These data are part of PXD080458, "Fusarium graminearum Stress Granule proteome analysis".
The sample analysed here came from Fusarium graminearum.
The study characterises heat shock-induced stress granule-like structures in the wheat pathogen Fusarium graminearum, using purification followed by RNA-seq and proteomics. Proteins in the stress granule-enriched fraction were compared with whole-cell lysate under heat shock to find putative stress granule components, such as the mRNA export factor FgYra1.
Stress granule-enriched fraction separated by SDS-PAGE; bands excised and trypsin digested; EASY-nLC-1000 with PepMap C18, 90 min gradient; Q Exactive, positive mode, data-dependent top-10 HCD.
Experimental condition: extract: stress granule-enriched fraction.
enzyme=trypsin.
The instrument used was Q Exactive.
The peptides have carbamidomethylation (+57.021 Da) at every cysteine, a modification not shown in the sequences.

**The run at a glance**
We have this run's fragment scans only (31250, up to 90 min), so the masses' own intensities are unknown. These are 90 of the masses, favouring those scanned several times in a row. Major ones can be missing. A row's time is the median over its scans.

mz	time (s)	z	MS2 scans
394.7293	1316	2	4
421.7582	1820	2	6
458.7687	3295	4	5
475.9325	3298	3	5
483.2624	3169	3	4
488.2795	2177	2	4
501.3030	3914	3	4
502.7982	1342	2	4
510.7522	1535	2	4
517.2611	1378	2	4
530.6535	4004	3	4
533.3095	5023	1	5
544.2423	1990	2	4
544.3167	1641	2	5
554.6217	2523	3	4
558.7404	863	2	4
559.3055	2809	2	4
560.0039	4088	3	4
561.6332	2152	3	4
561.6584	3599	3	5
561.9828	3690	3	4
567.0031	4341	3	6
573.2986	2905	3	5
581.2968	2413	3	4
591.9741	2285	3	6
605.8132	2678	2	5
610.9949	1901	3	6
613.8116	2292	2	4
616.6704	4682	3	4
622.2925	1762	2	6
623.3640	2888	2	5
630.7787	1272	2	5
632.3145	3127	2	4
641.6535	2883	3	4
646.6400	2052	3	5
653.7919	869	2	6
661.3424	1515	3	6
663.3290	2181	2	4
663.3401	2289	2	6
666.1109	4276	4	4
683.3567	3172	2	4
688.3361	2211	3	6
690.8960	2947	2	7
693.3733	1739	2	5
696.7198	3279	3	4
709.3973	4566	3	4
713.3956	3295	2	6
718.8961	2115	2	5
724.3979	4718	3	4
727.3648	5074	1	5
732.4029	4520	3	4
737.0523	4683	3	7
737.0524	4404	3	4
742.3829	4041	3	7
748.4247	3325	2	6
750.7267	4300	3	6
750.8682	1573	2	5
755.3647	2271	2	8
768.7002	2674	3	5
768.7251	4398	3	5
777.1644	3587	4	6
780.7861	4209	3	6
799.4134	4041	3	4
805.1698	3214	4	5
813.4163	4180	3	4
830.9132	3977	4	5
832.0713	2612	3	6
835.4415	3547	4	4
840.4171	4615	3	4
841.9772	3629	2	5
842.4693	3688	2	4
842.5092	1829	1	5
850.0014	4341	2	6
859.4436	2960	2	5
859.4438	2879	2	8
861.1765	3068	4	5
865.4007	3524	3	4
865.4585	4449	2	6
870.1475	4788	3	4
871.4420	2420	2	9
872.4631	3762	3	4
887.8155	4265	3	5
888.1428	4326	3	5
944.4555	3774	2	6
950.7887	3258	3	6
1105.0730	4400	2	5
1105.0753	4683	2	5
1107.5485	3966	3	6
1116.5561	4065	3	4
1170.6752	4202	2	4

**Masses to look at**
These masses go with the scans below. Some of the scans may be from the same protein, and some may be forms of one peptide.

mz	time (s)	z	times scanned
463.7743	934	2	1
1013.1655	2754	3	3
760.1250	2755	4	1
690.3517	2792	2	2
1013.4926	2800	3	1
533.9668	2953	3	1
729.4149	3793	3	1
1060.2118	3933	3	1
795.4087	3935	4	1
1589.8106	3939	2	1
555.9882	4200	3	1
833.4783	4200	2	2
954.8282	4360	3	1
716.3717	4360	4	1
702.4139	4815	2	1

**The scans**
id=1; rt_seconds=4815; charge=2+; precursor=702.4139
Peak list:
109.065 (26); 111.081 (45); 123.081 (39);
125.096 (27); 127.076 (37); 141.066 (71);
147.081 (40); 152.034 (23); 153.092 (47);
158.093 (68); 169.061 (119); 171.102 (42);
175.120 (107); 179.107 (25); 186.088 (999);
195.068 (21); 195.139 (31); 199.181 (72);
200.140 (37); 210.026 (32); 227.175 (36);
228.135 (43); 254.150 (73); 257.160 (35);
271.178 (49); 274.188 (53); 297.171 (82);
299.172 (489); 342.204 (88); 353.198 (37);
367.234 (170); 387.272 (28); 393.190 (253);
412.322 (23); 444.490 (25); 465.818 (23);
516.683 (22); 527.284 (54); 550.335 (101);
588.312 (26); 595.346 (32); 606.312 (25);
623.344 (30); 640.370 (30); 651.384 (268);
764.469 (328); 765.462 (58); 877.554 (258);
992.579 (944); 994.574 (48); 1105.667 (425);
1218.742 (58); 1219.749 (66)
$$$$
Top candidate: ANLIDLLTYIVR, probability 99%
Protein: Protein kinase domain-containing protein (FUG_LOCUS122066, A0A2H3HC68, Gibberella zeae)
Labelled peaks: a2 (158.09), b2-NH3 (169.06), y1 (175.12), b2 (186.09), internal LI-CO (199.18), internal NL-CO (200.14), internal LI (227.18), internal NL (228.14), y2-NH3 (257.16), a3 (271.18), y2 (274.19), b3 (299.17), internal LID (342.20), y3 (387.27), b5 (527.28), y4 (550.34), b6-NH3 (623.34), b6 (640.37), y5 (651.38), y6 (764.47), y7 (877.55), y8 (992.58), y9 (1105.67), y10 (1218.74), y10 isotope (1219.75)

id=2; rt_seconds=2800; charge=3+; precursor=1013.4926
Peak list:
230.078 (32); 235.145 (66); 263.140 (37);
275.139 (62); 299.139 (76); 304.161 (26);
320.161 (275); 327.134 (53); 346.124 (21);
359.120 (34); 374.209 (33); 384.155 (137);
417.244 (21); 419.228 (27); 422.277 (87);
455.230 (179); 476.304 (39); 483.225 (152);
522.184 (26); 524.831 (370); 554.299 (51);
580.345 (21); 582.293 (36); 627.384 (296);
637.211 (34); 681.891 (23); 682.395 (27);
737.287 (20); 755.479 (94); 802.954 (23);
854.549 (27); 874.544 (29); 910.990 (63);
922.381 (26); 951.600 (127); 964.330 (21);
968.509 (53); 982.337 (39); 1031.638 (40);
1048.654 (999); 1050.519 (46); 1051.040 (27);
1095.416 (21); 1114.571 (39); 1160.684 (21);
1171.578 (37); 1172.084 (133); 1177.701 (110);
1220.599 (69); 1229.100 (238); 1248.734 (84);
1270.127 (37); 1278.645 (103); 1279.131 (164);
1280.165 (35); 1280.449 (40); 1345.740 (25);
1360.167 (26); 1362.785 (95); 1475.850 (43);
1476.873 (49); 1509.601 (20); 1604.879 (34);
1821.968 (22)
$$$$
Top candidate: VGYYVN(deam)NEYDSEELNAEPPVKPIIER, probability 55%; else VGYYVNN(deam)EYDSEELNAEPPVKPIIER, probability 40%
These differ only in where the modification sits.
Protein: Histone chaperone ASF1 (ASF1, Q4IR08, Gibberella zeae)
Labelled peaks (best match): internal N(deam)N (230.08), internal YV-CO (235.15), internal YV (263.14), internal YY-CO (299.14), y2 (304.16), b3 (320.16), internal YY (327.13), internal SEE (346.12), internal N(deam)NE (359.12), internal GYY (384.16), y3 (417.24), internal PPVK (422.28), a4 (455.23), y8 2+ (476.30), b4 (483.23), internal N(deam)NEY (522.18), y9 2+ (524.83), a5 (554.30), y10-H2O 2+ (580.35), b5 (582.29), y5 (627.38), y12 2+ (681.89), y12 2+ isotope (682.40), y6 (755.48), y14 2+ (802.95), y7 (854.55), y16 2+ (910.99), y8 (951.60), y17 2+ (968.51), y9-NH3 (1031.64), y9 (1048.65), y19 2+ (1114.57), y10-NH3 (1160.68), y20 2+ (1171.58), y10 (1177.70), y21-NH3 2+ (1220.60), y21 2+ (1229.10), y11 (1248.73), y22-NH3 2+ (1270.13), y22 2+ (1278.65), y12-NH3 (1345.74), y23 2+ (1360.17), y12 (1362.79), y13 (1475.85)

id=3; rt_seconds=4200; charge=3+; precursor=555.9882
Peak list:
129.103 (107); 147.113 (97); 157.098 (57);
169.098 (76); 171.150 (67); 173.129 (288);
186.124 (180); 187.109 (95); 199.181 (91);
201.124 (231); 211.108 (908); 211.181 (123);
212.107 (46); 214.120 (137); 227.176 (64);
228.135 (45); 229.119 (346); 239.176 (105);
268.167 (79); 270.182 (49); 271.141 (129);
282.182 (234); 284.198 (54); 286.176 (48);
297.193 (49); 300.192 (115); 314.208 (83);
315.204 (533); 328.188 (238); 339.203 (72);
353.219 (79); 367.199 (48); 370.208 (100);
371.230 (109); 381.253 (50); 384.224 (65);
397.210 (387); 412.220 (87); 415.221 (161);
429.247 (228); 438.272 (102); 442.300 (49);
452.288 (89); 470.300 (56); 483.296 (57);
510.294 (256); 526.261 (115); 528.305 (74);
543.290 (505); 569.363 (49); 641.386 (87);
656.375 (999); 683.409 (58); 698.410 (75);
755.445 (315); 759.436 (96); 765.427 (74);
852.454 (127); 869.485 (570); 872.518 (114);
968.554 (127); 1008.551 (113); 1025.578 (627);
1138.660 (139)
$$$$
Top candidate: (ac)-SVVSLLGVNVLNNPAK, probability 99%
Protein: Histone chaperone ASF1 (ASF1, Q4IR08, Gibberella zeae)
Labelled peaks: y1-H2O (129.10), y1 (147.11), internal GV (157.10), internal PA (169.10), internal VN-CO (186.12), internal VS (187.11), internal LL-CO (199.18), a2 (201.12), b2-H2O (211.11), internal VN (214.12), internal LL (227.18), internal LN (228.14), b2 (229.12), internal VVS-H2O (268.17), internal LGV (270.18), internal GVN (271.14), internal LLG (284.20), internal VVS (286.18), y3-H2O (297.19), a3 (300.19), internal SLL (314.21), y3 (315.20), b3 (328.19), internal GVNV (370.21), internal SLLG (371.23), internal LGVN (384.22), b4-H2O (397.21), y4-NH3 (412.22), b4 (415.22), y4 (429.25), b5-H2O (510.29), y5-NH3 (526.26), b5 (528.31), y5 (543.29), b6 (641.39), y6 (656.38), b7 (698.41), y7 (755.45), y8-NH3 (852.45), y8 (869.49), y9 (968.55), y10-NH3 (1008.55), y10 (1025.58), y11 (1138.66)

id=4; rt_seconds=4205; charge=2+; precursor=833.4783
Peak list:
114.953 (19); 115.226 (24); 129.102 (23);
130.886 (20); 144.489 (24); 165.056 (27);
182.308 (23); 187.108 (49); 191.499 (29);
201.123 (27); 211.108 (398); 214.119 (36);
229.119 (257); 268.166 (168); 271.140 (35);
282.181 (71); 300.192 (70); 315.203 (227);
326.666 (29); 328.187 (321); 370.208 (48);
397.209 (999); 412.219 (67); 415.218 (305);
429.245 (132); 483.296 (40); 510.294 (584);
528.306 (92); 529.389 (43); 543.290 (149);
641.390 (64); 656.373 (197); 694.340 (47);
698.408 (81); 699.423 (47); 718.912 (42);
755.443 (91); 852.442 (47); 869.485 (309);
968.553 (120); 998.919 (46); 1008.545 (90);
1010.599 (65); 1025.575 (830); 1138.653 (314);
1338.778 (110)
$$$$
The same neutral mass as scan 3, at another charge and at about the same time. Recurring here: scan 3's y4, y5, y6, y7, y8, y9, y10 and y11.
Top candidate: (ac)-SVVSLLGVNVLNNPAK, probability 99%
Protein: Histone chaperone ASF1 (ASF1, Q4IR08, Gibberella zeae)
Labelled peaks: y1-H2O (129.10), internal VS (187.11), a2 (201.12), b2-H2O (211.11), internal VN (214.12), b2 (229.12), internal GVN (271.14), a3 (300.19), y3 (315.20), b3 (328.19), internal GVNV (370.21), b4-H2O (397.21), y4-NH3 (412.22), b4 (415.22), y4 (429.25), b5-H2O (510.29), b5 (528.31), y5 (543.29), b6 (641.39), y6 (656.37), b7 (698.41), y7 (755.44), y8 (869.49), y9 (968.55), y10-NH3 (1008.55), b10 (1010.60), y10 (1025.58), y11 (1138.65), y13 (1338.78)

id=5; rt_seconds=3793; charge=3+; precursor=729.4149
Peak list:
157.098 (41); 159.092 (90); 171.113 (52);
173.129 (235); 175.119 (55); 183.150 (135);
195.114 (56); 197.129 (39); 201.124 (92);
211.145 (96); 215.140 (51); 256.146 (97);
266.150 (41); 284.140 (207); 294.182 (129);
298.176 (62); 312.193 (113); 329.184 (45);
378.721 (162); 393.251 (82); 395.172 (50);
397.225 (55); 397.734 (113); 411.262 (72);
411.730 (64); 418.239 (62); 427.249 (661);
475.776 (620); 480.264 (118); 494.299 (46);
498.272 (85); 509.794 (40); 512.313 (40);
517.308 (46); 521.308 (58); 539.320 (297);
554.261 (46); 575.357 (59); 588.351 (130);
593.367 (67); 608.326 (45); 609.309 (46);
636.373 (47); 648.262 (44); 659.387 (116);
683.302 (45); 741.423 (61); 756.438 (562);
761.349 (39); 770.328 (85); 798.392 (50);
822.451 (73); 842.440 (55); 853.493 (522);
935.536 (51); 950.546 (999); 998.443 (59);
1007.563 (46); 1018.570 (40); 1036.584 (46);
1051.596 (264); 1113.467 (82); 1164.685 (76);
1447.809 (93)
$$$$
Top candidate: SLPLTVQPWLTPPPAAVSVGR, probability 99%
Protein: Uncharacterized protein (FUG_LOCUS431601, A0A4U9F771, Gibberella zeae)
Labelled peaks: internal VG (157.10), W immonium (159.09), internal AV (171.11), a2 (173.13), y1 (175.12), internal LP-CO (183.15), internal PP (195.11), internal LT-H2O (197.13), b2 (201.12), internal LP (211.15), internal LT (215.14), internal PW-CO (256.15), internal PPA (266.15), internal PW (284.14), internal PLT-H2O (294.18), b3 (298.18), internal PLT (312.19), internal TVQ (329.18), y8 2+ (378.72), b4-H2O (393.25), internal PWL (397.23), b4 (411.26), y4 (418.24), y9 2+ (427.25), y10 2+ (475.78), b5-H2O (494.30), internal PWLT (498.27), b5 (512.31), y5 (517.31), internal PLTVQ (539.32), y6 (588.35), b6-H2O (593.37), internal PLTVQP (636.37), y7 (659.39), y8 (756.44), y9 (853.49), y10 (950.55), y11 (1051.60), y12 (1164.69), y14 (1447.81)

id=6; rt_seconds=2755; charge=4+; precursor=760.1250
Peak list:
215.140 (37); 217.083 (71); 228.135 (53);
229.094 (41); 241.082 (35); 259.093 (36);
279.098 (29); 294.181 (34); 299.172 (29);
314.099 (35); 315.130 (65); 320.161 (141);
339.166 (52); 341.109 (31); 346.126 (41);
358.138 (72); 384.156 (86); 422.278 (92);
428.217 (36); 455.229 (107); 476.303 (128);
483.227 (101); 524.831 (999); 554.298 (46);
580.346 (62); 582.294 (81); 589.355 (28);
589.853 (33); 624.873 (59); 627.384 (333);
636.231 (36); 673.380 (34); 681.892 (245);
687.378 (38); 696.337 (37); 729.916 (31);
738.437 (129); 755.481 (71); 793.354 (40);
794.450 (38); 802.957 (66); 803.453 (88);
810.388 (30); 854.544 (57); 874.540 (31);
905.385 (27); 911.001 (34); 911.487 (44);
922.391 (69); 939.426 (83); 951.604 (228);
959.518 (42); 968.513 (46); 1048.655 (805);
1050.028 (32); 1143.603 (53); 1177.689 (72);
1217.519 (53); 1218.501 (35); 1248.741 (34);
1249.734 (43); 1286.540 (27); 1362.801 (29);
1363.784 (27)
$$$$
Top candidate: VGYYVNNEYDSEELNAEPPVKPIIER, probability 99%
Protein: Histone chaperone ASF1 (ASF1, Q4IR08, Gibberella zeae)
Labelled peaks: internal SE (217.08), internal LN (228.14), internal NN (229.09), internal EE-H2O (241.08), internal EE (259.09), internal YD (279.10), internal PPV (294.18), internal LNA (299.17), internal NAE (315.13), b3 (320.16), internal SEE (346.13), internal NNE (358.14), internal GYY (384.16), internal PPVK (422.28), internal ELNA (428.22), a4 (455.23), y8 2+ (476.30), b4 (483.23), y9 2+ (524.83), a5 (554.30), y10-H2O 2+ (580.35), b5 (582.29), y10 2+ (589.36), y10 2+ isotope (589.85), y11 2+ (624.87), y5 (627.38), y12-NH3 2+ (673.38), y12 2+ (681.89), b6 (696.34), y13-NH3 2+ (729.92), y13 2+ (738.44), y6 (755.48), b7-NH3 (793.35), y14-NH3 2+ (794.45), y14 2+ (802.96), y14 2+ isotope (803.45), b7 (810.39), y7 (854.54), y16 2+ (911.00), b8-NH3 (922.39), b8 (939.43), y8 (951.60), y17-H2O 2+ (959.52), y17 2+ (968.51), y9 (1048.66), y18 2+ (1050.03), y10 (1177.69), b10 (1217.52), y11 (1248.74), y11 isotope (1249.73), b11-H2O (1286.54)

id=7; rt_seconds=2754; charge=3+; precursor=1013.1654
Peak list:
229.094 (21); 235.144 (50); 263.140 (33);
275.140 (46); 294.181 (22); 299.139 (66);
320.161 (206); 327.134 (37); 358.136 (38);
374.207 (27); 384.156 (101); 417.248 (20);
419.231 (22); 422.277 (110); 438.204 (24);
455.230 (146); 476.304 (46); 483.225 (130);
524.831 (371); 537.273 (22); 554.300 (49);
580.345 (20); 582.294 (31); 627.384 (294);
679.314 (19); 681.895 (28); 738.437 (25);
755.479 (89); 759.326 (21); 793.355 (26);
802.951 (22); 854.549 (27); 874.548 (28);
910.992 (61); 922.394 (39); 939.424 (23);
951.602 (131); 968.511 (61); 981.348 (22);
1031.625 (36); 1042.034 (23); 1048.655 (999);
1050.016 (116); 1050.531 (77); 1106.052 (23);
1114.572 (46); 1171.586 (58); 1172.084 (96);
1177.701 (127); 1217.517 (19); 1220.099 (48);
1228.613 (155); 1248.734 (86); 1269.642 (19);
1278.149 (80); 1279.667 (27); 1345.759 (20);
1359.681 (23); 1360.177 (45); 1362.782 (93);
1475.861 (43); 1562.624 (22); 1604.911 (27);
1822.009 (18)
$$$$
Same neutral mass as scan 6, at another charge and at about the same time. Shared peaks include scan 6's y9 2+, y10, y11, y12 2+, y13 2+, y14 2+, y16 2+ and y17 2+.
Top candidate: VGYYVNNEYDSEELNAEPPVKPIIER, probability 99%
Protein: Histone chaperone ASF1 (ASF1, Q4IR08, Gibberella zeae)
Labelled peaks: internal NN (229.09), internal YV-CO (235.14), internal YV (263.14), internal PPV (294.18), internal YY-CO (299.14), b3 (320.16), internal YY (327.13), internal NNE (358.14), internal GYY (384.16), y3 (417.25), internal PPVK (422.28), a4 (455.23), y8 2+ (476.30), b4 (483.23), y9 2+ (524.83), a5 (554.30), y10-H2O 2+ (580.35), b5 (582.29), y5 (627.38), b6-NH3 (679.31), y12 2+ (681.90), y13 2+ (738.44), y6 (755.48), b7-NH3 (793.36), y14 2+ (802.95), y7 (854.55), y16 2+ (910.99), b8-NH3 (922.39), b8 (939.42), y8 (951.60), y17 2+ (968.51), y9-NH3 (1031.63), y9 (1048.66), y19-NH3 2+ (1106.05), y19 2+ (1114.57), y20 2+ (1171.59), y20 2+ isotope (1172.08), y10 (1177.70), b10 (1217.52), y21-NH3 2+ (1220.10), y21 2+ (1228.61), y11 (1248.73), y22-NH3 2+ (1269.64), y22 2+ (1278.15), y12-NH3 (1345.76), y23 2+ (1359.68), y23 2+ isotope (1360.18), y12 (1362.78), y13 (1475.86), b13 (1562.62), y14 (1604.91)

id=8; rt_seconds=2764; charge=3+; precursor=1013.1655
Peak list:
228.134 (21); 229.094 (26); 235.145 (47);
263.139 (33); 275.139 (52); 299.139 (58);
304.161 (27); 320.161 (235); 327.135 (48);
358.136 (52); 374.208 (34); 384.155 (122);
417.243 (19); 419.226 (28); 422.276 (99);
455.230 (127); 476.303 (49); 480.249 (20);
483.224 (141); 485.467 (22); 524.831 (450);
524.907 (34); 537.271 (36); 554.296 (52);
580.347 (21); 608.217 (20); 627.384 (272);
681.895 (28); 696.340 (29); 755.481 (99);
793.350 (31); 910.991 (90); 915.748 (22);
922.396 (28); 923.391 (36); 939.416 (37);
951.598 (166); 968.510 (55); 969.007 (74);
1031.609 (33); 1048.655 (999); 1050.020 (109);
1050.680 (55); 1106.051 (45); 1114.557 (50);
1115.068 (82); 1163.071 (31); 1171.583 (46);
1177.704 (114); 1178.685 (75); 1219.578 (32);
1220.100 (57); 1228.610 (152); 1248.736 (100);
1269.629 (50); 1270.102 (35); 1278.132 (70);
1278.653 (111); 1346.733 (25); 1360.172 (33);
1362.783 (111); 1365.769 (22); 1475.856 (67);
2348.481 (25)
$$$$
Same precursor as scan 7 and at about the same time. Recurring here: scan 7's y12 2+, y13, y16 2+, y17 2+, y19 2+, y20 2+, y21 2+ and y22 2+.
Top candidate: VGYYVNNEYDSEELNAEPPVKPIIER, probability 99%
Protein: Histone chaperone ASF1 (ASF1, Q4IR08, Gibberella zeae)
Labelled peaks: internal LN (228.13), internal NN (229.09), internal YV-CO (235.15), internal YV (263.14), internal YY-CO (299.14), y2 (304.16), b3 (320.16), internal YY (327.14), internal NNE (358.14), internal GYY (384.16), y3 (417.24), internal PPVK (422.28), a4 (455.23), y8 2+ (476.30), b4 (483.22), y9 2+ (524.83), y10-H2O 2+ (580.35), y5 (627.38), y12 2+ (681.90), b6 (696.34), y6 (755.48), b7-NH3 (793.35), y16 2+ (910.99), b8-NH3 (922.40), b8 (939.42), y8 (951.60), y17 2+ (968.51), y17 2+ isotope (969.01), y9-NH3 (1031.61), y9 (1048.66), y18 2+ (1050.02), y19-NH3 2+ (1106.05), y19 2+ (1114.56), y19 2+ isotope (1115.07), y20-NH3 2+ (1163.07), y20 2+ (1171.58), y10 (1177.70), y21-H2O 2+ (1219.58), y21-NH3 2+ (1220.10), y21 2+ (1228.61), y11 (1248.74), y22-NH3 2+ (1269.63), y22 2+ (1278.13), y12 (1362.78), y13 (1475.86)

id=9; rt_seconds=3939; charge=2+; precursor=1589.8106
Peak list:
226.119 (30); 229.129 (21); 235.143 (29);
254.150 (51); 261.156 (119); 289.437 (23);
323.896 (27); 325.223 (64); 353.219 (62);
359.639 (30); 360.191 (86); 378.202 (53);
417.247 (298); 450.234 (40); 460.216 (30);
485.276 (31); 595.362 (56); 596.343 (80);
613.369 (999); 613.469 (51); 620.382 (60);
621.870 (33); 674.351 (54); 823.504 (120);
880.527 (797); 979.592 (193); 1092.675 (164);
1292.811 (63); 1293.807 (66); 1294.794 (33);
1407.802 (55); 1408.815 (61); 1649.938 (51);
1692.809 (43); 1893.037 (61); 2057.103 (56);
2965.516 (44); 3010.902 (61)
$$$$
Top candidate: LTYVGSATSDQYDQELDSLLVGPIPVGVNK, probability 90%
Protein: Histone chaperone ASF1 (ASF1, Q4IR08, Gibberella zeae)
Labelled peaks: internal VGP (254.15), y2 (261.16), internal PVGV (353.22), b3-H2O (360.19), b3 (378.20), y4 (417.25), y6-NH3 (596.34), y6 (613.37), b7-H2O (674.35), y8 (823.50), y9 (880.53), y10 (979.59), y11 (1092.68), y13 (1292.81), y13 isotope (1293.81), y14 (1407.80), y14 isotope (1408.82), y16 (1649.94), y18 (1893.04)

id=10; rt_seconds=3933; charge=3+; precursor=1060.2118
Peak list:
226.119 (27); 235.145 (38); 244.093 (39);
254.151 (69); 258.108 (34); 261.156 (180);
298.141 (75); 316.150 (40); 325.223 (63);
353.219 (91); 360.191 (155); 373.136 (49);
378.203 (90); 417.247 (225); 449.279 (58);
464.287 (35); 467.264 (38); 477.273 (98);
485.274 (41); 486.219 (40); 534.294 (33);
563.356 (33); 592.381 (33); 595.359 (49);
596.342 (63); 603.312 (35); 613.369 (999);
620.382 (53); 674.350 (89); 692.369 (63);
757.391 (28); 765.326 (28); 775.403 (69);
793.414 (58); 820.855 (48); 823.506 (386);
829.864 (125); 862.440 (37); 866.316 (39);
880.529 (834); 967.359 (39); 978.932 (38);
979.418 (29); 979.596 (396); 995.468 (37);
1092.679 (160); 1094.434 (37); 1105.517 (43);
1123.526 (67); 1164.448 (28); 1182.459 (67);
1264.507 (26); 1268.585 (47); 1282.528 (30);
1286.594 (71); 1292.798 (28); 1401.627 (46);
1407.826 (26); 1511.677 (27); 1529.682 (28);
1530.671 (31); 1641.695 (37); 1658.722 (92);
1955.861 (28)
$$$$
Same neutral mass as scan 9, in a different charge state and at about the same time. The peaks in common include scan 9's y4, y6, y8, y9, y10, y11, y13 and y14.
Top candidate: LTYVGSATSDQYDQELDSLLVGPIPVGVNK, probability 99%
Protein: Histone chaperone ASF1 (ASF1, Q4IR08, Gibberella zeae)
Labelled peaks: internal DQ (244.09), internal VGP (254.15), internal QE (258.11), y2 (261.16), internal LDS-H2O (298.14), internal LDS (316.15), internal PVGV (353.22), b3-H2O (360.19), internal DQE (373.14), b3 (378.20), y4 (417.25), a4 (449.28), internal PIPVG (464.29), internal PVGVN (467.26), b4 (477.27), internal DQEL (486.22), b5 (534.29), internal PIPVGV (563.36), y6-NH3 (596.34), b6-H2O (603.31), y6 (613.37), b7-H2O (674.35), b7 (692.37), b8-H2O (775.40), b8 (793.41), y8 (823.51), b9-H2O (862.44), y9 (880.53), y10 (979.60), b10 (995.47), y11 (1092.68), b11-H2O (1105.52), b11 (1123.53), b12-H2O (1268.59), b12 (1286.59), y13 (1292.80), b13 (1401.63), y14 (1407.83), b14-H2O (1511.68), b14 (1529.68), b15-NH3 (1641.70), b15 (1658.72), b18-H2O (1955.86)

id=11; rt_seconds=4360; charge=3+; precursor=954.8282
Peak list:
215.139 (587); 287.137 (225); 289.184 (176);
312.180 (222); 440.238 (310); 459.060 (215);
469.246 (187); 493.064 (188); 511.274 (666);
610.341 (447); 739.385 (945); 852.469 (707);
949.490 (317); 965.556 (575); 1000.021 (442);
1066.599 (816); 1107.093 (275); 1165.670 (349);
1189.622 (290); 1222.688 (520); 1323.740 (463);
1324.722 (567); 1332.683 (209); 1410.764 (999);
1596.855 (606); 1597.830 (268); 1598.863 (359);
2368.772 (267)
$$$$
Top candidate: ITGQSYTITSDVWSTGVTLLEVAQHR, probability 99%
Protein: Protein kinase domain-containing protein (FUG_LOCUS122066, A0A2H3HC68, Gibberella zeae)
Labelled peaks: b2 (215.14), internal TGQ (287.14), y2 (312.18), y3 (440.24), b5-H2O (469.25), y4 (511.27), y5 (610.34), y6 (739.39), y7 (852.47), y17 2+ (949.49), y8 (965.56), y18 2+ (1000.02), y9 (1066.60), y20 2+ (1107.09), y10 (1165.67), y11 (1222.69), y12 (1323.74), y13 (1410.76), y14 (1596.86)

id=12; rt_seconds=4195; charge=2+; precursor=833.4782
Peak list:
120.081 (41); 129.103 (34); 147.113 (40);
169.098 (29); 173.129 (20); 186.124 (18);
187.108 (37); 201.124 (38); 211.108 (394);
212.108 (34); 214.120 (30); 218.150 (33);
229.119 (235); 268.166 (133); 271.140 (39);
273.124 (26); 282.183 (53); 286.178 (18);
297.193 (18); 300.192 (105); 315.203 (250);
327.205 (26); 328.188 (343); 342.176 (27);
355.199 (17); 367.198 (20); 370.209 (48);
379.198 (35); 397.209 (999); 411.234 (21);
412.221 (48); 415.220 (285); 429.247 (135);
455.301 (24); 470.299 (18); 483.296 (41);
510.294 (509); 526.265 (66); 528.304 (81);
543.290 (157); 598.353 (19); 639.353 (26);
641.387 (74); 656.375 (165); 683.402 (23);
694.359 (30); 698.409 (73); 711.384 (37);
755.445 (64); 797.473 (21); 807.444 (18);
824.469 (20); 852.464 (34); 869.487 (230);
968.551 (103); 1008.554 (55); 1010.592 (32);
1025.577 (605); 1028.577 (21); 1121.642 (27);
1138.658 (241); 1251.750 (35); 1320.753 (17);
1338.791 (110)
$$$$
The same precursor as scan 4 and at about the same time. Recurring here: scan 4's y4, y5, y6, y7, y8, y9, y10 and y11.
Top candidate: (ac)-SVVSLLGVNVLNNPAK, probability 99%
Protein: Histone chaperone ASF1 (ASF1, Q4IR08, Gibberella zeae)
Labelled peaks: y1-H2O (129.10), y1 (147.11), internal PA (169.10), internal VN-CO (186.12), internal VS (187.11), a2 (201.12), b2-H2O (211.11), internal VN (214.12), y2 (218.15), b2 (229.12), internal VVS-H2O (268.17), internal GVN (271.14), internal VVS (286.18), y3-H2O (297.19), a3 (300.19), y3 (315.20), internal NVL (327.21), b3 (328.19), internal LNN (342.18), internal GVNV (370.21), b4-H2O (397.21), y4-H2O (411.23), y4-NH3 (412.22), b4 (415.22), y4 (429.25), b5-H2O (510.29), y5-NH3 (526.27), b5 (528.30), y5 (543.29), y6-NH3 (639.35), b6 (641.39), y6 (656.38), b7 (698.41), y7 (755.45), b8 (797.47), y8-NH3 (852.46), y8 (869.49), y9 (968.55), y10-NH3 (1008.55), b10 (1010.59), y10 (1025.58), y11-NH3 (1121.64), y11 (1138.66), y12 (1251.75)

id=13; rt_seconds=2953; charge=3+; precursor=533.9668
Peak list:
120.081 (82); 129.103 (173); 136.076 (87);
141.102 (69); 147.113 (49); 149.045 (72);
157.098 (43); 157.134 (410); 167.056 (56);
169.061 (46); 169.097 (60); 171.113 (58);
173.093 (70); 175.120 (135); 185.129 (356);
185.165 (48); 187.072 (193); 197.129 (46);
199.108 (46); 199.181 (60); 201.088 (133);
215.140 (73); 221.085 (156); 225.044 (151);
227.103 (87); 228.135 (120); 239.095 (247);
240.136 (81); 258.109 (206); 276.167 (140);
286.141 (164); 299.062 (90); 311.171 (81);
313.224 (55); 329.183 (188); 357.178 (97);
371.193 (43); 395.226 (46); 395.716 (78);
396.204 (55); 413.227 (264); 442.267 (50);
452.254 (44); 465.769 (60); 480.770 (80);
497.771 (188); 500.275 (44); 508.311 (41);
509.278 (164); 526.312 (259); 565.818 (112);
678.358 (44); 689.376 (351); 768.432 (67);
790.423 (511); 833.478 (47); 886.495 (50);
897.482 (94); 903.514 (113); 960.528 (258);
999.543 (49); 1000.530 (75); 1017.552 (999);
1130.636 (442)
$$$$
Top candidate: IAEGVLGGLTYLHTR, probability 99%
Protein: Protein kinase domain-containing protein (FUG_LOCUS122066, A0A2H3HC68, Gibberella zeae)
Labelled peaks: internal GV-CO (129.10), Y immonium (136.08), internal GV (157.10), a2 (157.13), internal EG-H2O (169.06), internal LG (171.11), internal AE-CO (173.09), y1 (175.12), b2 (185.13), internal EG (187.07), internal LT-H2O (197.13), internal AE (201.09), internal LT (215.14), internal LGG (228.14), internal AEG (258.11), y2 (276.17), internal EGV (286.14), internal GGLT (329.18), internal AEGV (357.18), b4 (371.19), y6 2+ (395.72), y3-NH3 (396.20), y3 (413.23), y7 2+ (452.25), y8 2+ (480.77), y9-H2O 2+ (500.28), y9 2+ (509.28), y4 (526.31), y10 2+ (565.82), y5 (689.38), y6 (790.42), y7 (903.51), y8 (960.53), y9-H2O (999.54), y9-NH3 (1000.53), y9 (1017.55), y10 (1130.64)

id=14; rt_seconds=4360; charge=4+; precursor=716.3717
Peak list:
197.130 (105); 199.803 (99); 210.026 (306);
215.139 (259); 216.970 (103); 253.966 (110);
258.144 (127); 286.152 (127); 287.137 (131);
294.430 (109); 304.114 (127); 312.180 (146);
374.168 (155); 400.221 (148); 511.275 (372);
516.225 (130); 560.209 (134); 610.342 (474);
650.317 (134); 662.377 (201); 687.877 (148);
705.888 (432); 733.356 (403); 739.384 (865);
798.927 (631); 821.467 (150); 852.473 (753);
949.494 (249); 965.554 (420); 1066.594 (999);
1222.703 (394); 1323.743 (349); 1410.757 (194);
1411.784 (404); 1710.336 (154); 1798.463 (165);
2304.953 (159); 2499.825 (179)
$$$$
The same neutral mass as scan 11, at another charge and at about the same time. Shared peaks include that scan's y6, y7, y8, y9, y11, y12, y13 and y17 2+.
Top candidate: ITGQSYTITSDVWSTGVTLLEVAQHR, probability 99%
Protein: Protein kinase domain-containing protein (FUG_LOCUS122066, A0A2H3HC68, Gibberella zeae)
Labelled peaks: b2-H2O (197.13), b2 (215.14), internal TGV (258.14), internal TGQ (287.14), internal TSD (304.11), y2 (312.18), internal TGQS (374.17), b4 (400.22), y4 (511.28), y5 (610.34), b6 (650.32), y12 2+ (662.38), y13 2+ (705.89), b7-H2O (733.36), y6 (739.38), y14 2+ (798.93), y7 (852.47), y17 2+ (949.49), y8 (965.55), y9 (1066.59), y11 (1222.70), y12 (1323.74), y13 (1410.76)

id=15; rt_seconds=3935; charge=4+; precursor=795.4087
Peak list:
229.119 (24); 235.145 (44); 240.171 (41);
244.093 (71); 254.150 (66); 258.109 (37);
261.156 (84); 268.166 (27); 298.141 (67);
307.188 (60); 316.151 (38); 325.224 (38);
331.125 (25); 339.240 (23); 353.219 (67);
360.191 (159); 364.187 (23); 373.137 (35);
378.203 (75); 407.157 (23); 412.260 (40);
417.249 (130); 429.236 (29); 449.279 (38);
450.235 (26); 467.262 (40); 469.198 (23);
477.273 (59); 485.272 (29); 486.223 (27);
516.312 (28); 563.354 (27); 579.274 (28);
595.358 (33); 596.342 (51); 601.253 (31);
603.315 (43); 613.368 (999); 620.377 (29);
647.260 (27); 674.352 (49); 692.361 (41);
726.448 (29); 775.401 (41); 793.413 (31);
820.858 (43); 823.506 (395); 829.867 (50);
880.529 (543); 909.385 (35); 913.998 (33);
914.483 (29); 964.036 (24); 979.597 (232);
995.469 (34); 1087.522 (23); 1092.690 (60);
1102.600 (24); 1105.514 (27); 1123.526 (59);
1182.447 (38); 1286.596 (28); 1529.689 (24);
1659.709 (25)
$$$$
Same neutral mass as scan 9, in a different charge state and at about the same time. Recurring here: scan 9's b3, y2, y4, y6, y8, y9, y10 and y11.
Top candidate: LTYVGSATSDQYDQELDSLLVGPIPVGVNK, probability 99%
Protein: Histone chaperone ASF1 (ASF1, Q4IR08, Gibberella zeae)
Labelled peaks: internal LD (229.12), internal DQ (244.09), internal VGP (254.15), internal QE (258.11), y2 (261.16), internal GPI (268.17), internal LDS-H2O (298.14), y6 2+ (307.19), internal LDS (316.15), internal SDQ (331.13), internal PVGV (353.22), b3-H2O (360.19), internal TYV (364.19), internal DQE (373.14), b3 (378.20), internal DQY (407.16), y8 2+ (412.26), y4 (417.25), internal LDSL (429.24), a4 (449.28), internal PVGVN (467.26), b4 (477.27), internal DQEL (486.22), y5 (516.31), internal PIPVGV (563.35), y6-NH3 (596.34), b6-H2O (603.32), y6 (613.37), b7-H2O (674.35), b7 (692.36), y7 (726.45), b8-H2O (775.40), b8 (793.41), y8 (823.51), y9 (880.53), y10 (979.60), b10 (995.47), y11 (1092.69), b11-H2O (1105.51), b11 (1123.53), b12 (1286.60), b14 (1529.69)

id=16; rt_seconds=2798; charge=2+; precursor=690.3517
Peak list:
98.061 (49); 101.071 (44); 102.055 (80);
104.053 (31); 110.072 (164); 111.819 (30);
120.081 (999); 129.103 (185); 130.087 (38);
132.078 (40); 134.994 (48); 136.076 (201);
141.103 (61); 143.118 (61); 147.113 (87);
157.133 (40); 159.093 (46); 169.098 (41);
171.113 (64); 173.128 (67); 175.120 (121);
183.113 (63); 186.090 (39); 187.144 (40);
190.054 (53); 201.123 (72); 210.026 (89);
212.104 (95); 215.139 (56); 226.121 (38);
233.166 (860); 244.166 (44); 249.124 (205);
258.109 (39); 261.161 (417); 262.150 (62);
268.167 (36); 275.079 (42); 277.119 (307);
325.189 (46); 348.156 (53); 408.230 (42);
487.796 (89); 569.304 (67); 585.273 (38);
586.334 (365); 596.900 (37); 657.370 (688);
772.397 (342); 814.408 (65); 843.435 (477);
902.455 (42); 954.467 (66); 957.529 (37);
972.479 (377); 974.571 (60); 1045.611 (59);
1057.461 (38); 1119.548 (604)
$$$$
Top candidate: FIFEADAPNISR, probability 99%
Protein: Histone chaperone ASF1 (ASF1, Q4IR08, Gibberella zeae)
Labelled peaks: E immonium (102.06), F immonium (120.08), internal AP-CO (141.10), internal AP (169.10), internal IS-CO (173.13), y1 (175.12), internal IS-H2O (183.11), internal IS (201.12), internal PN (212.10), a2 (233.17), internal FE-CO (249.12), internal ADA (258.11), b2 (261.16), y2 (262.15), internal FE (277.12), internal PNI (325.19), internal FEA (348.16), b3 (408.23), y5-NH3 (569.30), y5 (586.33), y6 (657.37), y7 (772.40), y8 (843.44), y9-H2O (954.47), y9 (972.48), y10 (1119.55)

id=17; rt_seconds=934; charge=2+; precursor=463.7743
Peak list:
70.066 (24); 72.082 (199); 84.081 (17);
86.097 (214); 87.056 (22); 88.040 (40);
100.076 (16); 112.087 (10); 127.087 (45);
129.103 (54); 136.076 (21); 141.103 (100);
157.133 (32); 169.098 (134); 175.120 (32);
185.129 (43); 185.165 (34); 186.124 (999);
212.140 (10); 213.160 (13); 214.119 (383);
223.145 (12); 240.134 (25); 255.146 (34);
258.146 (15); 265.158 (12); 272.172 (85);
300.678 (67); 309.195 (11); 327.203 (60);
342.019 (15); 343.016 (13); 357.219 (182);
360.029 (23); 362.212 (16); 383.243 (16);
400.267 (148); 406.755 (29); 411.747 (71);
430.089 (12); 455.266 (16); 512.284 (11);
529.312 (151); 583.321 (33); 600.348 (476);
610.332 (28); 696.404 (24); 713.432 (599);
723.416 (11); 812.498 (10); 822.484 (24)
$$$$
Top candidate: NVLAEKPR, probability 99%
Protein: Histone chaperone ASF1 (ASF1, Q4IR08, Gibberella zeae)
Labelled peaks: P immonium (70.07), V immonium (72.08), K-NH3 immonium (84.08), L/I immonium (86.10), a1 (87.06), R-NH3 immonium (112.09), internal LA-CO (157.13), y1 (175.12), internal LA (185.13), internal VL-CO (185.17), a2 (186.12), internal VL (213.16), b2 (214.12), internal EK-H2O (240.13), y2-NH3 (255.15), internal EK (258.15), y4 2+ (265.16), y2 (272.17), y5 2+ (300.68), b3-H2O (309.20), b3 (327.20), y6 2+ (357.22), y3-NH3 (383.24), y3 (400.27), y7 2+ (406.76), p-NH3 2+ (455.27), y4-NH3 (512.28), y4 (529.31), y5-NH3 (583.32), y5 (600.35), y6-NH3 (696.40), y6 (713.43), y7 (812.50)

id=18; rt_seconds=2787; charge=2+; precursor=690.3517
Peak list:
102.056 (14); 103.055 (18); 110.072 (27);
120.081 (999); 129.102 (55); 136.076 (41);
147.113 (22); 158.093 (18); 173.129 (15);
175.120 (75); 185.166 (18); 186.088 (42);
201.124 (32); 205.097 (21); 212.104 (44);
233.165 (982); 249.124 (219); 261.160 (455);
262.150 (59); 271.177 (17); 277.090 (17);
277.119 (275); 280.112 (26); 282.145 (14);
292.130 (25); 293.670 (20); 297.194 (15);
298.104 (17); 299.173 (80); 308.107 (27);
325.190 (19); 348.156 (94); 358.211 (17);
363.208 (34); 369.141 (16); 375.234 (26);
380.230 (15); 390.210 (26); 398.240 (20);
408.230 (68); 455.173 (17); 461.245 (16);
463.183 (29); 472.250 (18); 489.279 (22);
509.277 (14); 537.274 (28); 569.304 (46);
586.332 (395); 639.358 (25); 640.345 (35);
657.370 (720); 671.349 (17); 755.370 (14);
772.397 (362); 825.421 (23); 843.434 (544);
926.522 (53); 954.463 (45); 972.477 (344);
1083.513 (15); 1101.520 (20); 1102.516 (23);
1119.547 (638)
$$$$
The same precursor as scan 16 and at about the same time. Shared peaks include that scan's y1, y2, y5, y6, y7, y8, y9 and y10.
Top candidate: FIFEADAPNISR, probability 99%
Protein: Histone chaperone ASF1 (ASF1, Q4IR08, Gibberella zeae)
Labelled peaks: E immonium (102.06), F immonium (120.08), y1-NH3 (158.09), internal IS-CO (173.13), y1 (175.12), internal IS (201.12), internal PN (212.10), a2 (233.17), internal FE-CO (249.12), b2 (261.16), y2 (262.15), internal FE (277.12), internal PNI (325.19), internal FEA (348.16), y3-NH3 (358.21), y3 (375.23), a3 (380.23), b3 (408.23), internal FEAD (463.18), y4-NH3 (472.25), y4 (489.28), a4 (509.28), b4 (537.27), y5-NH3 (569.30), y5 (586.33), y6-H2O (639.36), y6-NH3 (640.35), y6 (657.37), y7-NH3 (755.37), y7 (772.40), y8-H2O (825.42), y8 (843.43), y9-H2O (954.46), y9 (972.48), b10-NH3 (1101.52), y10-NH3 (1102.52), y10 (1119.55)

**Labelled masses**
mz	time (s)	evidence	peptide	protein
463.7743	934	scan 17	NVLAEKPR	ASF1
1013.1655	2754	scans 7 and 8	VGYYVNNEYDSEELNAEPPVKPIIER	ASF1
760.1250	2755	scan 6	VGYYVNNEYDSEELNAEPPVKPIIER	ASF1
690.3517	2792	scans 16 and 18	FIFEADAPNISR	ASF1
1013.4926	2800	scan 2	VGYYVN(deam)NEYDSEELNAEPPVKPIIER (site uncertain)	ASF1
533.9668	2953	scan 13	IAEGVLGGLTYLHTR	Protein kinase domain-containing protein (A0A2H3HC68)
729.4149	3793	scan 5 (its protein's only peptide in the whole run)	SLPLTVQPWLTPPPAAVSVGR	Uncharacterized protein (A0A4U9F771) (rests on one peptide)
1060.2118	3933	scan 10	LTYVGSATSDQYDQELDSLLVGPIPVGVNK	ASF1
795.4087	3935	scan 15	LTYVGSATSDQYDQELDSLLVGPIPVGVNK	ASF1
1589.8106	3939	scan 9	LTYVGSATSDQYDQELDSLLVGPIPVGVNK	ASF1
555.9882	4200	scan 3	(ac)-SVVSLLGVNVLNNPAK	ASF1
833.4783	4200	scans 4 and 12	(ac)-SVVSLLGVNVLNNPAK	ASF1
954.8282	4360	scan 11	ITGQSYTITSDVWSTGVTLLEVAQHR	Protein kinase domain-containing protein (A0A2H3HC68)
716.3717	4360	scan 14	ITGQSYTITSDVWSTGVTLLEVAQHR	Protein kinase domain-containing protein (A0A2H3HC68)
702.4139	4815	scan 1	ANLIDLLTYIVR	Protein kinase domain-containing protein (A0A2H3HC68)

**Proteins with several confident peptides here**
- Scans 1, 11, 13 and 14: 3 peptides of Protein kinase domain-containing protein (FUG_LOCUS122066, A0A2H3HC68, Gibberella zeae). These scans cover residues 334-348, 400-425 and 439-450 of its 524 residues.
- Scans 2, 3, 4, 6, 7, 8, 9, 10, 12, 15, 16, 17 and 18: 5 peptides of Histone chaperone ASF1 (ASF1, Q4IR08, Gibberella zeae). These scans cover residues 2-17, 42-83, 109-134 and 138-145 of its 279 residues.